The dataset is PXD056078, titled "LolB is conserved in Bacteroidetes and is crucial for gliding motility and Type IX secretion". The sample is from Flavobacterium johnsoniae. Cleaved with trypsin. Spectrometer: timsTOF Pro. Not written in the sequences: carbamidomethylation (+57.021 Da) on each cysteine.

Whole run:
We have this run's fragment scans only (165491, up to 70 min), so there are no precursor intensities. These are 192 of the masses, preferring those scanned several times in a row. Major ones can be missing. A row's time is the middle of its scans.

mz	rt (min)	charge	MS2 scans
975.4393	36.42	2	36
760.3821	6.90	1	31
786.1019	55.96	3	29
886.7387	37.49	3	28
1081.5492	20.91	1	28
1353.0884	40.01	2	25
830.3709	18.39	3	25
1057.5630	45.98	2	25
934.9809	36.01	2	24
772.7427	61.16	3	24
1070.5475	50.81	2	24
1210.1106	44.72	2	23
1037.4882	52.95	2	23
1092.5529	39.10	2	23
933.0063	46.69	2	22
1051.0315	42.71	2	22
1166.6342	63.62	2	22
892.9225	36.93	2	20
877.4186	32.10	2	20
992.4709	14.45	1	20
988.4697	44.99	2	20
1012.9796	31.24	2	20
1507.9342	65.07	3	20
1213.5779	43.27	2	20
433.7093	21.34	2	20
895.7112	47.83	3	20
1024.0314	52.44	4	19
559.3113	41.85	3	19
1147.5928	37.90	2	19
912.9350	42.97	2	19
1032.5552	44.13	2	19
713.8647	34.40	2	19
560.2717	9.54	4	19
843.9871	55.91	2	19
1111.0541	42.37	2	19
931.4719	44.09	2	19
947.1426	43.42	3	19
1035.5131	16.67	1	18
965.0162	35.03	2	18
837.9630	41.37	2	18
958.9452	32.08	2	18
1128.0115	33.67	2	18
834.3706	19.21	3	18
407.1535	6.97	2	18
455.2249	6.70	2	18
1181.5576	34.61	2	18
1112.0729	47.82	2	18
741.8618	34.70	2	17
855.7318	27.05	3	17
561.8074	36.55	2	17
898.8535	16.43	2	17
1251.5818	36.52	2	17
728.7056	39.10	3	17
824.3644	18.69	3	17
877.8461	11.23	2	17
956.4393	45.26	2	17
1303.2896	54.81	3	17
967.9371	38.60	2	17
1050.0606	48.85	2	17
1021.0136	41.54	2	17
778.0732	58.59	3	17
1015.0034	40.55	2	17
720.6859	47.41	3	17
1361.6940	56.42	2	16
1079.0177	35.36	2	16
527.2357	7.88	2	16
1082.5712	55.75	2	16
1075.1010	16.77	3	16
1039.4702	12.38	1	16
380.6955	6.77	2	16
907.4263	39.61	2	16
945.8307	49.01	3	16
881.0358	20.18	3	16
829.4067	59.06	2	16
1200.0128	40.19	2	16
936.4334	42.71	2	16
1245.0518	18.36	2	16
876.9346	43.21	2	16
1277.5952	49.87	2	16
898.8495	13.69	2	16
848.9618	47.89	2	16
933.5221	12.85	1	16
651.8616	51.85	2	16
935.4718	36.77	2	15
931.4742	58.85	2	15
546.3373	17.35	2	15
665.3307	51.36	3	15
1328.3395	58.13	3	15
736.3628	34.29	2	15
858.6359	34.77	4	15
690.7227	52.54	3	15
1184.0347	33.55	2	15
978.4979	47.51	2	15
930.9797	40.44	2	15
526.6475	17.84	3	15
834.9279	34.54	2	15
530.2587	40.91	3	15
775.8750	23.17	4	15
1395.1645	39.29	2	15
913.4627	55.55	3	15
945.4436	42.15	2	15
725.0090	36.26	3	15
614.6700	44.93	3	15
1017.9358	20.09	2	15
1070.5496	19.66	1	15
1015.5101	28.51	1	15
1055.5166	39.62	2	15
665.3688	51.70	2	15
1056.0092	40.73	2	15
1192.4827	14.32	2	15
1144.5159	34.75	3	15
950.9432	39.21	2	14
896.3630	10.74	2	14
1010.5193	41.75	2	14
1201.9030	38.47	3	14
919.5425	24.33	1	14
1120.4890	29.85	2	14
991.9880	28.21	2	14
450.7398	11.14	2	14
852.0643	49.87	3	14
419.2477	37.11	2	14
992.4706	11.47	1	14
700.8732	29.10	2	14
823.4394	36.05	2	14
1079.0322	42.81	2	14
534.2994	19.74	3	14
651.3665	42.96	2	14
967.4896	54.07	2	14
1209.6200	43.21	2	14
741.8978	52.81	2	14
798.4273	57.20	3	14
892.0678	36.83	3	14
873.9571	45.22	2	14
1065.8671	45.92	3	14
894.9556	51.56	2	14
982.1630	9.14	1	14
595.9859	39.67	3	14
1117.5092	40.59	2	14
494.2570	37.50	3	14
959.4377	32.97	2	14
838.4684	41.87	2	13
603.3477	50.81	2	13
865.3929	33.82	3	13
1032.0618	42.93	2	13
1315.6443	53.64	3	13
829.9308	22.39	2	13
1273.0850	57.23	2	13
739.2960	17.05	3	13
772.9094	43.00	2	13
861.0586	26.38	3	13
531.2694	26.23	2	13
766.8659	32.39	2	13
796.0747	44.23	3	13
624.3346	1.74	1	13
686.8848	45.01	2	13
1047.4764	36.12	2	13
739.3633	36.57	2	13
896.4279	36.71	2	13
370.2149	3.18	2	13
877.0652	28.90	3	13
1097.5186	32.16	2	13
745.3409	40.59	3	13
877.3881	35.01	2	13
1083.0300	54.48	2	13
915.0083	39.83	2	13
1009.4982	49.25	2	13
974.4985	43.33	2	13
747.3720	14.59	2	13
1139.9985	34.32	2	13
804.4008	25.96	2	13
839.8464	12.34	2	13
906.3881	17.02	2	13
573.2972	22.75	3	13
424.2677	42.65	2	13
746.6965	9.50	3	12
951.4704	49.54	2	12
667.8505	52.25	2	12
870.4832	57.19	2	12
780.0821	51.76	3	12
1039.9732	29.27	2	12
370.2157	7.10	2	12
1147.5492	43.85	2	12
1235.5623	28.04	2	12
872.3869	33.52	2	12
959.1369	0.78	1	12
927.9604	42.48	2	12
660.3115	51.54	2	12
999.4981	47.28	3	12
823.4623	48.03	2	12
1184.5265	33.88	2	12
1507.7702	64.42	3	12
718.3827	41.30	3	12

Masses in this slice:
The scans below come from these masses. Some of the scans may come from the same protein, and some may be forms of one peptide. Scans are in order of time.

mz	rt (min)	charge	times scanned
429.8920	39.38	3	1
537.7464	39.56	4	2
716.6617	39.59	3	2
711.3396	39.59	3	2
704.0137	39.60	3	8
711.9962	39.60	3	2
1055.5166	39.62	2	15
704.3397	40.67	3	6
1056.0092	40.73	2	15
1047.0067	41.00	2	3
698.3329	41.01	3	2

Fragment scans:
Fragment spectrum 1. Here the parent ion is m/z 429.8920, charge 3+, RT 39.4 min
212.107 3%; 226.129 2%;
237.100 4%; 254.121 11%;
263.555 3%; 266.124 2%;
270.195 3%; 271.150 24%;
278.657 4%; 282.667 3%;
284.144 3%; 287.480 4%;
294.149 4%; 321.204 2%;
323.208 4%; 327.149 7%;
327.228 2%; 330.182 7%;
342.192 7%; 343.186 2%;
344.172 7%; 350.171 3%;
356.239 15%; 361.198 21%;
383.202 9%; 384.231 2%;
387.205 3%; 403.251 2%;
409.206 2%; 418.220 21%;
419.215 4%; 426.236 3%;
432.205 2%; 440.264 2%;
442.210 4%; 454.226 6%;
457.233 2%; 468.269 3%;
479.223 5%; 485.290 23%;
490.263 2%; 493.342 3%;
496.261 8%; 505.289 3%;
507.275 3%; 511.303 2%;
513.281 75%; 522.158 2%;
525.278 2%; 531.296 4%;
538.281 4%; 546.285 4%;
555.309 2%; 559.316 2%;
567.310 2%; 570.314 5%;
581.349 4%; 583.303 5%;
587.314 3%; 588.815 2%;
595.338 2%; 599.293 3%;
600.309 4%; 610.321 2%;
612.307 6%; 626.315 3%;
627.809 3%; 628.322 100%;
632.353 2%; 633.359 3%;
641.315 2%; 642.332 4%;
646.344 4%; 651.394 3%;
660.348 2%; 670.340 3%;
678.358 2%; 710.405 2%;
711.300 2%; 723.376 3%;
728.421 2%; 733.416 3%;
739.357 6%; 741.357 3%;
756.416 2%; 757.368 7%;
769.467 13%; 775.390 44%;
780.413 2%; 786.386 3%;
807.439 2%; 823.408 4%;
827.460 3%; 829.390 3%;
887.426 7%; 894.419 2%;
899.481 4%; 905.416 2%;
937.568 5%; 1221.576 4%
Likeliest peptide: NRLEFD(-18.01)LGWR
Estimated confidence: probable, 90%
Fragment annotation:
254.12 b2-NH3
270.20 int(RL)
271.15 b2
343.19 y2-H2O
344.17 y2-NH3
356.24 a3
361.20 y2
384.23 b3
418.22 y3
496.26 b4-NH3
513.28 b4
531.30 y4
587.31 y9++
610.32 y5-H2O
628.32 y5
632.35 a5
642.33 b5-H2O
660.35 b5
739.36 b6-H2O
757.37 b6
775.39 y6

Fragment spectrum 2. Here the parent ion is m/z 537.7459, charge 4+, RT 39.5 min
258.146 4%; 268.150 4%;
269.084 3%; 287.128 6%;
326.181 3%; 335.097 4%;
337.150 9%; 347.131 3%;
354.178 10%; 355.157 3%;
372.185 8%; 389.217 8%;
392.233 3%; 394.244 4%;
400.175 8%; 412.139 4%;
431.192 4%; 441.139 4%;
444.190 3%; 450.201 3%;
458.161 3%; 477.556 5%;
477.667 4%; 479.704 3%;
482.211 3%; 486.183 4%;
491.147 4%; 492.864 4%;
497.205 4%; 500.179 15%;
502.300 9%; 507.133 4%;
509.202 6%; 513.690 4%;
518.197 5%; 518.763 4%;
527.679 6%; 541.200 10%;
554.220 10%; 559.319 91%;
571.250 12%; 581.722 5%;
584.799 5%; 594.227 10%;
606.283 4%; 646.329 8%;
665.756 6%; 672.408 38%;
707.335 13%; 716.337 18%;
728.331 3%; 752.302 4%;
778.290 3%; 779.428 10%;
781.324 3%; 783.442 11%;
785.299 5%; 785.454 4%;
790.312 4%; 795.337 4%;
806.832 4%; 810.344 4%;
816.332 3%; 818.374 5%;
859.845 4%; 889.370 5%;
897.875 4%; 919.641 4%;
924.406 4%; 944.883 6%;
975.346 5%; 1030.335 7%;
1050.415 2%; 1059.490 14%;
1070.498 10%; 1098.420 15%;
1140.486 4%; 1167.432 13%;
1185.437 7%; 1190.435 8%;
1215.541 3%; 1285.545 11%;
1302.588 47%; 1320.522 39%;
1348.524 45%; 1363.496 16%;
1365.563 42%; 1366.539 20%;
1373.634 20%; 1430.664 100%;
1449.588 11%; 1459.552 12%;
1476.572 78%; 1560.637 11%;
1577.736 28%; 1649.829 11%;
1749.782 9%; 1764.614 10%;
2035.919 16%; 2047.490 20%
Likeliest peptide: LGDNNGFGGEVSYQLGLNQK with a calcium ion in place of two protons (+37.947 Da); the site is not settled
Estimated confidence: probable, 90%
Fragment annotation:
258.15 a3
372.19 y3-NH3
389.22 y3
497.21 b5-NH3
502.30 y4
554.22 b6-NH3
559.32 y5
571.25 b6
672.41 y6
783.44 y7-NH3
1098.42 b11
1167.43 b12-H2O
1185.44 b12
1320.52 a13
1348.52 b13
1373.63 y12
1430.66 y13
1459.55 b14-NH3
1476.57 b14
1577.74 y14

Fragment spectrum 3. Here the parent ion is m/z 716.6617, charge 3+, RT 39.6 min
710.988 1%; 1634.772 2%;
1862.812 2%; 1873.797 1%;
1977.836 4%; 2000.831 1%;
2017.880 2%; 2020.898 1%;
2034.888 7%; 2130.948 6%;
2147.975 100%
Likeliest peptide: LGDNNGFGGEVSYQLGLNQK with a calcium ion in place of two protons (+37.947 Da); the site is not settled
Estimated confidence: uncertain, 40%
Close rivals: something unlisted [uncertain, 60%]
Fragment annotation:
710.99 prec-NH3+++
1634.77 y15
1862.81 y17
1873.80 b18
1977.84 y18
2017.88 y19-NH3
2034.89 y19

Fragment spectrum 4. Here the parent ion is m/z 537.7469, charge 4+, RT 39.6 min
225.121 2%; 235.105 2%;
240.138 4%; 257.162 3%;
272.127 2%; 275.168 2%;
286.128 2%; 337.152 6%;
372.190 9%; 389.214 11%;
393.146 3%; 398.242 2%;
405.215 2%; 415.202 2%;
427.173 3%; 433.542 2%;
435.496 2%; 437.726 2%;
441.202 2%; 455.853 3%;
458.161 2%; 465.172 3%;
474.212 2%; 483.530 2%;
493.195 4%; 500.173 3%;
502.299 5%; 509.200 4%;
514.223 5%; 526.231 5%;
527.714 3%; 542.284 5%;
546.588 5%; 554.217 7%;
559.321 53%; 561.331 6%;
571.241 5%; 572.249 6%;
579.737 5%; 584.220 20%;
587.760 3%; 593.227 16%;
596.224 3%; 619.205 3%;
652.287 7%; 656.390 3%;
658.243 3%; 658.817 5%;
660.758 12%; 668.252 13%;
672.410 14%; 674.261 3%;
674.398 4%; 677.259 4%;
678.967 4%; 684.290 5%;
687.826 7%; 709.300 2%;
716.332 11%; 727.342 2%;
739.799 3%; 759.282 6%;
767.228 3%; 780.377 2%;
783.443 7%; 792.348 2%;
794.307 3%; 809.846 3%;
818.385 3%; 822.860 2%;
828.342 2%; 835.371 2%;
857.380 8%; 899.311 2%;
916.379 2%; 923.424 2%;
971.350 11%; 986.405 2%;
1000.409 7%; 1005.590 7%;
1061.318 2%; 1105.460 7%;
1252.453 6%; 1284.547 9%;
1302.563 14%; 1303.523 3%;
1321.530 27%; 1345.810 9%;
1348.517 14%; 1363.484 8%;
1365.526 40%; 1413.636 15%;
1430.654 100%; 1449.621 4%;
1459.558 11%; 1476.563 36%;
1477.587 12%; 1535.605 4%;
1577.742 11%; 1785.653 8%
Same precursor as scan 2 and at about the same time. Shared peaks include that scan's b13, b14, y3, y4, y5, y6, y13 and y14.
Likeliest peptide: LGDNNGFGGEVSYQLGLNQK and a calcium ion in place of two protons (+37.947 Da), position not fixed by the fragments
Estimated confidence: probable, 90%
Fragment annotation:
257.16 y2-H2O
275.17 y2
372.19 y3-NH3
389.21 y3
398.24 int(LGLN)
405.22 int(YQL)
502.30 y4
514.22 b5
542.28 y5-NH3
554.22 b6-NH3
559.32 y5
571.24 b6
658.82 y11++
672.41 y6
780.38 y14-H2O++
783.44 y7-NH3
923.42 y17-NH3++
1348.52 b13
1413.64 y13-NH3
1430.65 y13
1459.56 b14-NH3
1476.56 b14
1577.74 y14

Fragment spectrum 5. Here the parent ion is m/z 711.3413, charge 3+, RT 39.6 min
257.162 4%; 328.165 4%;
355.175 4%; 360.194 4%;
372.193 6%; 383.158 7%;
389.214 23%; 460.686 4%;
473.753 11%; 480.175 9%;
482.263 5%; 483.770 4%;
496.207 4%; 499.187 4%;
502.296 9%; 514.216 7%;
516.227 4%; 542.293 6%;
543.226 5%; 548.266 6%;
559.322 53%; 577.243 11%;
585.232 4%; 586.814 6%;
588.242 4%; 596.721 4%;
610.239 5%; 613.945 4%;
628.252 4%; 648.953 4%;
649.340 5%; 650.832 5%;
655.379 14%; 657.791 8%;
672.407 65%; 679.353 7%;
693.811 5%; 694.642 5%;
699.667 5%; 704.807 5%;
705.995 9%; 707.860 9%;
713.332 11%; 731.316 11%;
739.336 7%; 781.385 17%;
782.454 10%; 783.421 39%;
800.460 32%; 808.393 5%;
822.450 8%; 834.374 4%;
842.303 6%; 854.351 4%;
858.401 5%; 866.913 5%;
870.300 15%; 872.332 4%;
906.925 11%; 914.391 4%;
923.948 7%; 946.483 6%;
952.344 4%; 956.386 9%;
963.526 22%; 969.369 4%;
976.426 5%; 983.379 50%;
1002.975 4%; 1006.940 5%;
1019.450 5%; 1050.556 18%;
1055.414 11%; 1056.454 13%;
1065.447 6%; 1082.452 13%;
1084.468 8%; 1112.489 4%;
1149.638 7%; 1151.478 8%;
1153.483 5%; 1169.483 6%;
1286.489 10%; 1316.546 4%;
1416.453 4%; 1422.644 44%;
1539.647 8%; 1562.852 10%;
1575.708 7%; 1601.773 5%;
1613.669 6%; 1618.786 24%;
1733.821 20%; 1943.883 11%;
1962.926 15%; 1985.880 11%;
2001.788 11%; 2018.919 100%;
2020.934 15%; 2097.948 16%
Against scan 2, the neutral mass is about 15.95 Da lighter. Recurring here: scan 2's y3, y4, y5 and y6. Shifted by that mass: that scan's b11 to 1082.45, b12 to 1169.48.
Likeliest peptide: LGDNNGFGGEVSYQLGLNQK, carrying a sodium ion in place of a proton (+21.982 Da) at an undetermined site
Estimated confidence: probable, 90%
Fragment annotation:
257.16 y2-H2O
372.19 y3-NH3
383.16 b4-NH3
389.21 y3
473.75 y8-NH3++
482.26 y8++
496.21 b5-H2O
502.30 y4
514.22 b5
542.29 y5-NH3
559.32 y5
650.83 y11++
655.38 y6-NH3
672.41 y6
679.35 y12++
707.86 y13++
781.39 y14++
783.42 y7-NH3
800.46 y7
858.40 y16-NH3++
866.91 y16++
923.95 y17++
946.48 y8-NH3
963.53 y8
983.38 b10
1050.56 y9
1082.45 b11
1149.64 y10
1151.48 b12-H2O
1169.48 b12
1601.77 y15-NH3
1613.67 b16-NH3
1618.79 y15
1943.88 y18-H2O
1985.88 b19
2018.92 y19

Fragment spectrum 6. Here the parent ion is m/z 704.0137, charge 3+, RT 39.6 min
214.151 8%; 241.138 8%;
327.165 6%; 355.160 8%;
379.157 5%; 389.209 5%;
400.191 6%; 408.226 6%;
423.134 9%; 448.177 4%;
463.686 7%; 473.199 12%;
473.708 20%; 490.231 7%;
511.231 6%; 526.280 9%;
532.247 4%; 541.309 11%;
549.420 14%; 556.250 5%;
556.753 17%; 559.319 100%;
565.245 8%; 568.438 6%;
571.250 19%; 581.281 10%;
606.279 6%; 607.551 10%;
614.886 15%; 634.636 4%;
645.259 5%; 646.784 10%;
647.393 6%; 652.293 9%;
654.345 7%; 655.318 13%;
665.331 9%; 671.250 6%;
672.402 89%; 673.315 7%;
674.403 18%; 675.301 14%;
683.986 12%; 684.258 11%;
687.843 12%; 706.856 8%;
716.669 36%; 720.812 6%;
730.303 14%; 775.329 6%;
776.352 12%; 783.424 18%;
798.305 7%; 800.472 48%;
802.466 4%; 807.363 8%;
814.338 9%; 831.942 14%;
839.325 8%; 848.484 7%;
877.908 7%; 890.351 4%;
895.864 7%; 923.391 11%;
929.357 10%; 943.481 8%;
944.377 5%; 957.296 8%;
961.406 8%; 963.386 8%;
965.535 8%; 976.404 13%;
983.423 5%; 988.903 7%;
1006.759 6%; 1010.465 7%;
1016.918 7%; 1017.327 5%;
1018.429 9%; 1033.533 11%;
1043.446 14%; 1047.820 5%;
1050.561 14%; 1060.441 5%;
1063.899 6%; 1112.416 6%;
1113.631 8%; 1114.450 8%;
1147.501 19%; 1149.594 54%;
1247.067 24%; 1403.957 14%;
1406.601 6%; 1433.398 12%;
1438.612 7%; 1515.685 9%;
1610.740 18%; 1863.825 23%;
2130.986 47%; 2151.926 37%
Against scan 5, this peptide measures about 21.98 Da lighter. Shared peaks include that scan's y3, y5, y6, y7 and y9. Moved by the same mass: scan 5's b10 to 961.41, b12 to 1147.50.
Likeliest peptide: LGDNNGFGGEVSYQLGLNQK
Estimated confidence: probable, 90%
Fragment annotation:
389.21 y3
559.32 y5
571.25 b6
672.40 y6
687.84 y13-H2O++
775.33 b8
783.42 y7-NH3
800.47 y7
814.34 b9-H2O
944.38 b10-NH3
961.41 b10
1033.53 y9-NH3
1043.45 b11-NH3
1050.56 y9
1147.50 b12
1438.61 b14

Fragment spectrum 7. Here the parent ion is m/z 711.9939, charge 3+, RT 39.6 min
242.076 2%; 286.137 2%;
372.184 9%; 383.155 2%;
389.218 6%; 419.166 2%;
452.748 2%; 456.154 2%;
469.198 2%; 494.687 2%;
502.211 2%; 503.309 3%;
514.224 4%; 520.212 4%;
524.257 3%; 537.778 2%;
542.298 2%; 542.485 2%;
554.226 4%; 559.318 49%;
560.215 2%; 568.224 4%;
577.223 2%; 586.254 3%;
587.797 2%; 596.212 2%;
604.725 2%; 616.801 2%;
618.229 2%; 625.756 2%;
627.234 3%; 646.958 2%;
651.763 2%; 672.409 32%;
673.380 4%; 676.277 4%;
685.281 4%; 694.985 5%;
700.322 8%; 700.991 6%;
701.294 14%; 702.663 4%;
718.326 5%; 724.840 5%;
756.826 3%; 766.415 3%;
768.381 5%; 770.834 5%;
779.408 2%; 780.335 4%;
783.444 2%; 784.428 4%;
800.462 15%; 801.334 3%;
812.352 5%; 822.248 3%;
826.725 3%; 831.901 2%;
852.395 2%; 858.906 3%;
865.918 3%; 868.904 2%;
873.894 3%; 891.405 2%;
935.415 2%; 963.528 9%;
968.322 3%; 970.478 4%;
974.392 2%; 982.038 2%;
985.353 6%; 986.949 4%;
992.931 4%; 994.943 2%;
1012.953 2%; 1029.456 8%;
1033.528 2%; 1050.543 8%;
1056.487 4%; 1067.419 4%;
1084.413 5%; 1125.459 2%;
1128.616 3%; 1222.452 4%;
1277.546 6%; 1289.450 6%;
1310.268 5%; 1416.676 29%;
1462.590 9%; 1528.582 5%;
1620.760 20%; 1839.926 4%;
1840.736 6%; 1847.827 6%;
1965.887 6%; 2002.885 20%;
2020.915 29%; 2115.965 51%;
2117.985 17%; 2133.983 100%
Compared with scan 6, this peptide measures about 23.94 Da heavier. The peaks in common include scan 6's y3, y5, y6, y7 and y9. Shifted by that mass: that scan's b10 to 985.35.
Likeliest peptide: LGDNNGFGGEVSYQLGLNQK, carrying an aluminium ion in place of three protons (+23.958 Da) at an undetermined site
Estimated confidence: probable, 90%
Fragment annotation:
286.14 b3
372.18 y3-NH3
383.16 b4-NH3
389.22 y3
514.22 b5
542.30 y5-NH3
554.23 b6-NH3
559.32 y5
672.41 y6
700.32 y13-NH3++
701.29 b7-NH3
718.33 b7
783.44 y7-NH3
800.46 y7
858.91 y16-H2O++
963.53 y8
968.32 b10-NH3
985.35 b10
1033.53 y9-NH3
1050.54 y9
1067.42 b11-NH3
1084.41 b11
1416.68 y13
1462.59 b14
1620.76 y15
2002.89 y19-H2O
2020.92 y19
2133.98 prec

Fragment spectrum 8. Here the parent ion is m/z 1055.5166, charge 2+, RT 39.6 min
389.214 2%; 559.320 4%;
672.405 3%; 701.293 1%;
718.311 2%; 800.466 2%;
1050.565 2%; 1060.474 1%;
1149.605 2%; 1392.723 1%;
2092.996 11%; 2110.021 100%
Same neutral mass as scan 6, at another charge and at about the same time. Recurring here: that scan's y3, y5, y6, y7 and y9.
Likeliest peptide: LGDNNGFGGEVSYQLGLNQK
Estimated confidence: probable, 90%
Fragment annotation:
389.21 y3
559.32 y5
672.41 y6
701.29 b7-NH3
718.31 b7
800.47 y7
1050.57 y9
1060.47 b11
1392.72 y13
2110.02 prec

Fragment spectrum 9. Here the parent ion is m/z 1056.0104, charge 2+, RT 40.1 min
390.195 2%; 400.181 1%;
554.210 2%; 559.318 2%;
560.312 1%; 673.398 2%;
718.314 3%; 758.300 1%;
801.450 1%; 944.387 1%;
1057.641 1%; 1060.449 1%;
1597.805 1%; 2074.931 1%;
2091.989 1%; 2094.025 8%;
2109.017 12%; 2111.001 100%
Relative to scan 6, the neutral mass is about 0.99 Da heavier. Moved by the same mass: scan 6's y3 to 390.20, y5 to 560.31, y6 to 673.40, y7 to 801.45.
Likeliest peptide: LGDNNGFGGEVSYQLGLN(+0.98)QK
Estimated confidence: uncertain, 55%
Close rivals: LGDNNGFGGEVSYQLGLNQ(+0.98)K [outside chance, 30%]; something unlisted [outside chance, 15%]
The peaks do not settle the modification site.
Fragment annotation, taking the likeliest candidate:
390.20 y3
400.18 b4
554.21 b6-NH3
560.31 y5
673.40 y6
718.31 b7
758.30 b8-NH3
801.45 y7
944.39 b10-NH3
1060.45 b11
1597.81 y15
2111.00 prec

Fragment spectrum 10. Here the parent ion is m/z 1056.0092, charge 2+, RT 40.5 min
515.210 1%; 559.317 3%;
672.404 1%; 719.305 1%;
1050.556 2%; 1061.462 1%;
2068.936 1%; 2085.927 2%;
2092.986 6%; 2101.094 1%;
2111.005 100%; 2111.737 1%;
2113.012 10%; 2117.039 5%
Compared with scan 6, this peptide measures about 0.98 Da heavier. Recurring here: scan 6's y5, y6 and y9.
Likeliest peptide: LGDNN(+0.98)GFGGEVSYQLGLNQK
Estimated confidence: favoured, 75%
Close rivals: LGDN(+0.98)NGFGGEVSYQLGLNQK [outside chance, 10%]; something unlisted [outside chance, 15%]
The peaks do not settle the modification site.
Fragment annotation, taking the likeliest candidate:
515.21 b5
559.32 y5
672.40 y6
719.31 b7
1050.56 y9
1061.46 b11
2111.01 prec

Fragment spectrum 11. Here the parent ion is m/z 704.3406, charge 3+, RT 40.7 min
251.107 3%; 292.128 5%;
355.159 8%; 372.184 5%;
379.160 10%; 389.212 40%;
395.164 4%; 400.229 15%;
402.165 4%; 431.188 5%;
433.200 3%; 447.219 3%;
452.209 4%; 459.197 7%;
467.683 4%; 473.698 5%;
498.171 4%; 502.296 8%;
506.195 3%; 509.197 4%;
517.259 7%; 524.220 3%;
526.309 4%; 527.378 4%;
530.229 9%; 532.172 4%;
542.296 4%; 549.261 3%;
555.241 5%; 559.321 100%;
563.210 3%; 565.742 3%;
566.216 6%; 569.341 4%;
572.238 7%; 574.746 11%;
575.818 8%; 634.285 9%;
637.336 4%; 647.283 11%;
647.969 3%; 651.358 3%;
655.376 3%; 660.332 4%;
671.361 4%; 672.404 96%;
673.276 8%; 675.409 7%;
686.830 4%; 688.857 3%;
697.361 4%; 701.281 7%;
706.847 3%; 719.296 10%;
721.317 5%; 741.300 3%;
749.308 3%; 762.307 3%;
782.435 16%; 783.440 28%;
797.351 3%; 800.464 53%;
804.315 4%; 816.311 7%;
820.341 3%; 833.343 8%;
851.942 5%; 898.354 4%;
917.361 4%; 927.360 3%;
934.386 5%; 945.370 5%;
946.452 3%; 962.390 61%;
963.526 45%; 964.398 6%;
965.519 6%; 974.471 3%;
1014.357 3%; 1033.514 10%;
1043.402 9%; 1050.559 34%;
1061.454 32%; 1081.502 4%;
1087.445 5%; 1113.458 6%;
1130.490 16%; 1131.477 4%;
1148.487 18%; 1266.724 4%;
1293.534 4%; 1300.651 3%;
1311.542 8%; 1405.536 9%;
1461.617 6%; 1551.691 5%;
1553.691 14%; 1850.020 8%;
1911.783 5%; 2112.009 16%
Compared with scan 6, the neutral mass is about 0.98 Da heavier. Recurring here: that scan's y3, y5, y6, y7 and y9. Moved by the same mass: that scan's b10 to 962.39, b12 to 1148.49.
Likeliest peptide: LGDNN(+0.98)GFGGEVSYQLGLNQK
Estimated confidence: favoured, 80%
Close rivals: LGDN(+0.98)NGFGGEVSYQLGLNQK [outside chance, 15%]
The peaks do not settle the modification site.
Fragment annotation, taking the likeliest candidate:
292.13 int(YQ)
372.18 y3-NH3
379.16 int(SYQ)
389.21 y3
502.30 y4
542.30 y5-NH3
559.32 y5
655.38 y6-NH3
672.40 y6
719.30 b7
783.44 y7-NH3
800.46 y7
816.31 b9-NH3
833.34 b9
934.39 a10
962.39 b10
963.53 y8
1050.56 y9
1061.45 b11
1148.49 b12
1293.53 b13-H2O
1311.54 b13

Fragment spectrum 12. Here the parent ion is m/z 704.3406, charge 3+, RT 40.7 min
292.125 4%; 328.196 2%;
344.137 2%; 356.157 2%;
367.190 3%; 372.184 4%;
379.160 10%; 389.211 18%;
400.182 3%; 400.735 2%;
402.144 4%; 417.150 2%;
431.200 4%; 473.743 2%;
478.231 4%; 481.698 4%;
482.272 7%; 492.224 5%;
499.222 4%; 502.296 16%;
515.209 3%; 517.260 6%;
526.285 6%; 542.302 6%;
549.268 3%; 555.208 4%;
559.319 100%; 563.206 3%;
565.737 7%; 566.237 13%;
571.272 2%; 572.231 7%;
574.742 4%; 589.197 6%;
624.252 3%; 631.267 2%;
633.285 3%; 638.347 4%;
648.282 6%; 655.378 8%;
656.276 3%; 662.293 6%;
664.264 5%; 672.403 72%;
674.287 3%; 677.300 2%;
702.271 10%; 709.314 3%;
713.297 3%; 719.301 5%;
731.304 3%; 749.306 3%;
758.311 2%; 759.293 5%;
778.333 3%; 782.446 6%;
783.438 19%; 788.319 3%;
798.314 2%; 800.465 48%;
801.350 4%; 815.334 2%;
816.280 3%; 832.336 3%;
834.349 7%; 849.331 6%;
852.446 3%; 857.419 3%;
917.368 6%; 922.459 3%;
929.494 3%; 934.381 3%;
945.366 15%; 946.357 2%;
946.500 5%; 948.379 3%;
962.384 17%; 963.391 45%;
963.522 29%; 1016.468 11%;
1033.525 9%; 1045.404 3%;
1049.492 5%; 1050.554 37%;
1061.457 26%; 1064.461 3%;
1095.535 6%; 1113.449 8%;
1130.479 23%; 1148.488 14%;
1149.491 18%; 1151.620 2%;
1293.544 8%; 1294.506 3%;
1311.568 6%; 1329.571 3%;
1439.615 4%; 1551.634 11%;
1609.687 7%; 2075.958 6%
Compared with scan 6, the neutral mass is about 0.98 Da heavier. The peaks in common include that scan's y3, y5, y6, y7 and y9. Moved by the same mass: that scan's b6 to 572.23, b10 to 962.38, b12 to 1148.49, b14 to 1439.62.
Likeliest peptide: LGDNN(+0.98)GFGGEVSYQLGLNQK
Estimated confidence: probable, 95%
Fragment annotation:
328.20 y6-NH3++
372.18 y3-NH3
379.16 int(SYQ)
389.21 y3
400.18 b4
400.74 y7++
478.23 int(VSYQ)
482.27 y8++
502.30 y4
515.21 b5
517.26 y9-NH3++
542.30 y5-NH3
555.21 b6-NH3
559.32 y5
572.23 b6
655.38 y6-NH3
672.40 y6
702.27 b7-NH3
719.30 b7
758.31 b8-H2O
759.29 b8-NH3
783.44 y7-NH3
800.47 y7
815.33 b9-H2O
945.37 b10-NH3
946.50 y8-NH3
962.38 b10
963.52 y8
1033.53 y9-NH3
1050.55 y9
1061.46 b11
1130.48 b12-H2O
1148.49 b12
1149.49 b12 13C
1293.54 b13-H2O
1294.51 b13-NH3
1311.57 b13
1439.62 b14
1609.69 b16

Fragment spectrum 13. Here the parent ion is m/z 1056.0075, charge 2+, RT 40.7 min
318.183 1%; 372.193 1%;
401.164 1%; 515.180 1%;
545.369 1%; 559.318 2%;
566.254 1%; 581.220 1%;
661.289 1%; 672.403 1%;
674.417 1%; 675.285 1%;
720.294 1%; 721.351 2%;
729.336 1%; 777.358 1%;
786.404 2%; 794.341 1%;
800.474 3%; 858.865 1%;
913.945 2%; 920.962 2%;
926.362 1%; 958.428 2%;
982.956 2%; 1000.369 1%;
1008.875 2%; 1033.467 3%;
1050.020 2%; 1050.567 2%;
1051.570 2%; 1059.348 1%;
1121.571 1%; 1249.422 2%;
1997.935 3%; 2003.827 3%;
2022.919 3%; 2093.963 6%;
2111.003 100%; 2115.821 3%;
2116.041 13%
Likeliest peptide: LGDN(+0.98)NGFGGEVSYQLGLNQK
Estimated confidence: uncertain, 50%
Close rivals: LGDNN(+0.98)GFGGEVSYQLGLNQK [uncertain, 40%]; something unlisted [outside chance, 10%]
The peaks do not settle the modification site.
Fragment annotation, taking the likeliest candidate:
372.19 y3-NH3
401.16 b4
559.32 y5
672.40 y6
800.47 y7
1050.57 y9
1051.57 y9 13C
1997.94 y19
2111.00 prec

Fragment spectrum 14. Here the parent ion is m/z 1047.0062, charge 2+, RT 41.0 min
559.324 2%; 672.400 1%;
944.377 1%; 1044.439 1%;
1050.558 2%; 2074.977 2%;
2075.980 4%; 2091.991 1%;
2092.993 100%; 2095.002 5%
Likeliest peptide: LGDNN(-17.03)GFGGEVSYQLGLNQK
Estimated confidence: outside chance, 20%
Close rivals: LGDN(-17.03)NGFGGEVSYQLGLNQK [outside chance, 20%]; something unlisted [uncertain, 60%]
The peaks do not settle the modification site.
Fragment annotation, taking the likeliest candidate:
559.32 y5
672.40 y6
944.38 b10
1050.56 y9
2092.99 prec

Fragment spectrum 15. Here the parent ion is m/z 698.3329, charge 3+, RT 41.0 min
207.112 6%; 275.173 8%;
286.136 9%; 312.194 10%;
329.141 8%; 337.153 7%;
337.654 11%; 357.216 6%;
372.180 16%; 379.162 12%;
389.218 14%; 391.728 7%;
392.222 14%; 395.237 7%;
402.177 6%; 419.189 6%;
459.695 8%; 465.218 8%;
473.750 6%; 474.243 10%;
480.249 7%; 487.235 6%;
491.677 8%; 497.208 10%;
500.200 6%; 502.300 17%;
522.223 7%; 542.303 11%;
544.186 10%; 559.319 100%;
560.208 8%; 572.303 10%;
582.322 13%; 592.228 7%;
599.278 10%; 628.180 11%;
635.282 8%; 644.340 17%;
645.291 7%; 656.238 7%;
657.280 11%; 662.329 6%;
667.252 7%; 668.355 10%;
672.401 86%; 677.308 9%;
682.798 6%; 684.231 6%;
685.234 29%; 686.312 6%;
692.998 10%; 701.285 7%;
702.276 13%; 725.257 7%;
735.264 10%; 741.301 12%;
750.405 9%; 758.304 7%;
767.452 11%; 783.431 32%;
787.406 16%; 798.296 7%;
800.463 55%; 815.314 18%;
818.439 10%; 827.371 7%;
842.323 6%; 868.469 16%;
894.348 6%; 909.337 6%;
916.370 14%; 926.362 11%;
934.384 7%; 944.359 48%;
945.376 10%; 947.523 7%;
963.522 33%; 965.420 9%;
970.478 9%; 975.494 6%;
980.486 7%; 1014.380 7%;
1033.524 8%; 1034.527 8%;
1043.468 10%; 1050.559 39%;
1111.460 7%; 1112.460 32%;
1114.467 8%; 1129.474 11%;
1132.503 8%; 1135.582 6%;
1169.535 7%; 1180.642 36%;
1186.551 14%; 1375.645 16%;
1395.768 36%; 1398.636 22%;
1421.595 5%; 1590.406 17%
Likeliest peptide: LGDN(-17.03)NGFGGEVSYQLGLNQK
Estimated confidence: outside chance, 35%
Close rivals: LGDNN(-17.03)GFGGEVSYQLGLNQK [outside chance, 35%]; something unlisted [outside chance, 30%]
The peaks do not settle the modification site.
Fragment annotation, taking the likeliest candidate:
275.17 y2
286.14 b3
379.16 int(SYQ)
389.22 y3
392.22 y7-NH3++
473.75 y8-NH3++
497.21 b5
502.30 y4
542.30 y5-NH3
559.32 y5
668.36 y12++
672.40 y6
701.29 b7
758.30 b8
783.43 y7-NH3
798.30 b9-NH3
800.46 y7
926.36 b10-H2O
944.36 b10
963.52 y8
1033.52 y9-NH3
1034.53 y9-NH3 13C
1050.56 y9
1112.46 b12-H2O
1421.60 b14

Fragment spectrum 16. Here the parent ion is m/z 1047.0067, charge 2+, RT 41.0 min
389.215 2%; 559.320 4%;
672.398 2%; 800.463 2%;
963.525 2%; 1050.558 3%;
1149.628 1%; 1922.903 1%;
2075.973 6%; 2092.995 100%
Likeliest peptide: LGDN(-17.03)NGFGGEVSYQLGLNQK
Estimated confidence: outside chance, 20%
Close rivals: LGDNN(-17.03)GFGGEVSYQLGLNQK [outside chance, 20%]; something unlisted [uncertain, 60%]
The peaks do not settle the modification site.
Fragment annotation, taking the likeliest candidate:
389.22 y3
559.32 y5
672.40 y6
800.46 y7
963.53 y8
1050.56 y9
1149.63 y10
1922.90 y18
2093.00 prec

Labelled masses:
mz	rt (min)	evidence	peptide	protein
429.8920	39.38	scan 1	NRLEFD(-18.01)LGWR	Outer membrane protein beta-barrel domain-containing protein (A0A1M5ICY0)
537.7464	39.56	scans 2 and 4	LGDNNGFGGEVSYQLGLNQK plus a calcium ion in place of two protons (+37.947 Da), site not determined	Outer membrane protein beta-barrel domain-containing protein (A0A1M5ICY0)
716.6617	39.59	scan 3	LGDNNGFGGEVSYQLGLNQK and a calcium ion in place of two protons (+37.947 Da), position not fixed by the fragments (only a guess)	Outer membrane protein beta-barrel domain-containing protein (A0A1M5ICY0), if the peptide is right
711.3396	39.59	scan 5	LGDNNGFGGEVSYQLGLNQK and a sodium ion in place of a proton (+21.982 Da), position not fixed by the fragments	Outer membrane protein beta-barrel domain-containing protein (A0A1M5ICY0)
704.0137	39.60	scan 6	LGDNNGFGGEVSYQLGLNQK	Outer membrane protein beta-barrel domain-containing protein (A0A1M5ICY0)
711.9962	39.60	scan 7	LGDNNGFGGEVSYQLGLNQK, carrying an aluminium ion in place of three protons (+23.958 Da) at an undetermined site	Outer membrane protein beta-barrel domain-containing protein (A0A1M5ICY0)
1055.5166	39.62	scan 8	LGDNNGFGGEVSYQLGLNQK	Outer membrane protein beta-barrel domain-containing protein (A0A1M5ICY0)
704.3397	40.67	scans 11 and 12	LGDNN(+0.98)GFGGEVSYQLGLNQK	Outer membrane protein beta-barrel domain-containing protein (A0A1M5ICY0)
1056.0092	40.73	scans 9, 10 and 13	LGDNN(+0.98)GFGGEVSYQLGLNQK (site uncertain)	Outer membrane protein beta-barrel domain-containing protein (A0A1M5ICY0)
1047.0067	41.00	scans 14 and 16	LGDN(-17.03)NGFGGEVSYQLGLNQK (only a guess)	Outer membrane protein beta-barrel domain-containing protein (A0A1M5ICY0), if the peptide is right
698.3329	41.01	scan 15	LGDN(-17.03)NGFGGEVSYQLGLNQK (only a guess)	Outer membrane protein beta-barrel domain-containing protein (A0A1M5ICY0), if the peptide is right

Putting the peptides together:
- Scans 1, 2, 4, 5, 6, 7, 8, 9, 10, 11, 12 and 13: 2 peptides of Outer membrane protein beta-barrel domain-containing protein (SAMN05444388_10248, A0A1M5ICY0). These scans cover residues 32-61 of its 165 residues. Scans 3, 14, 15 and 16 may belong here too.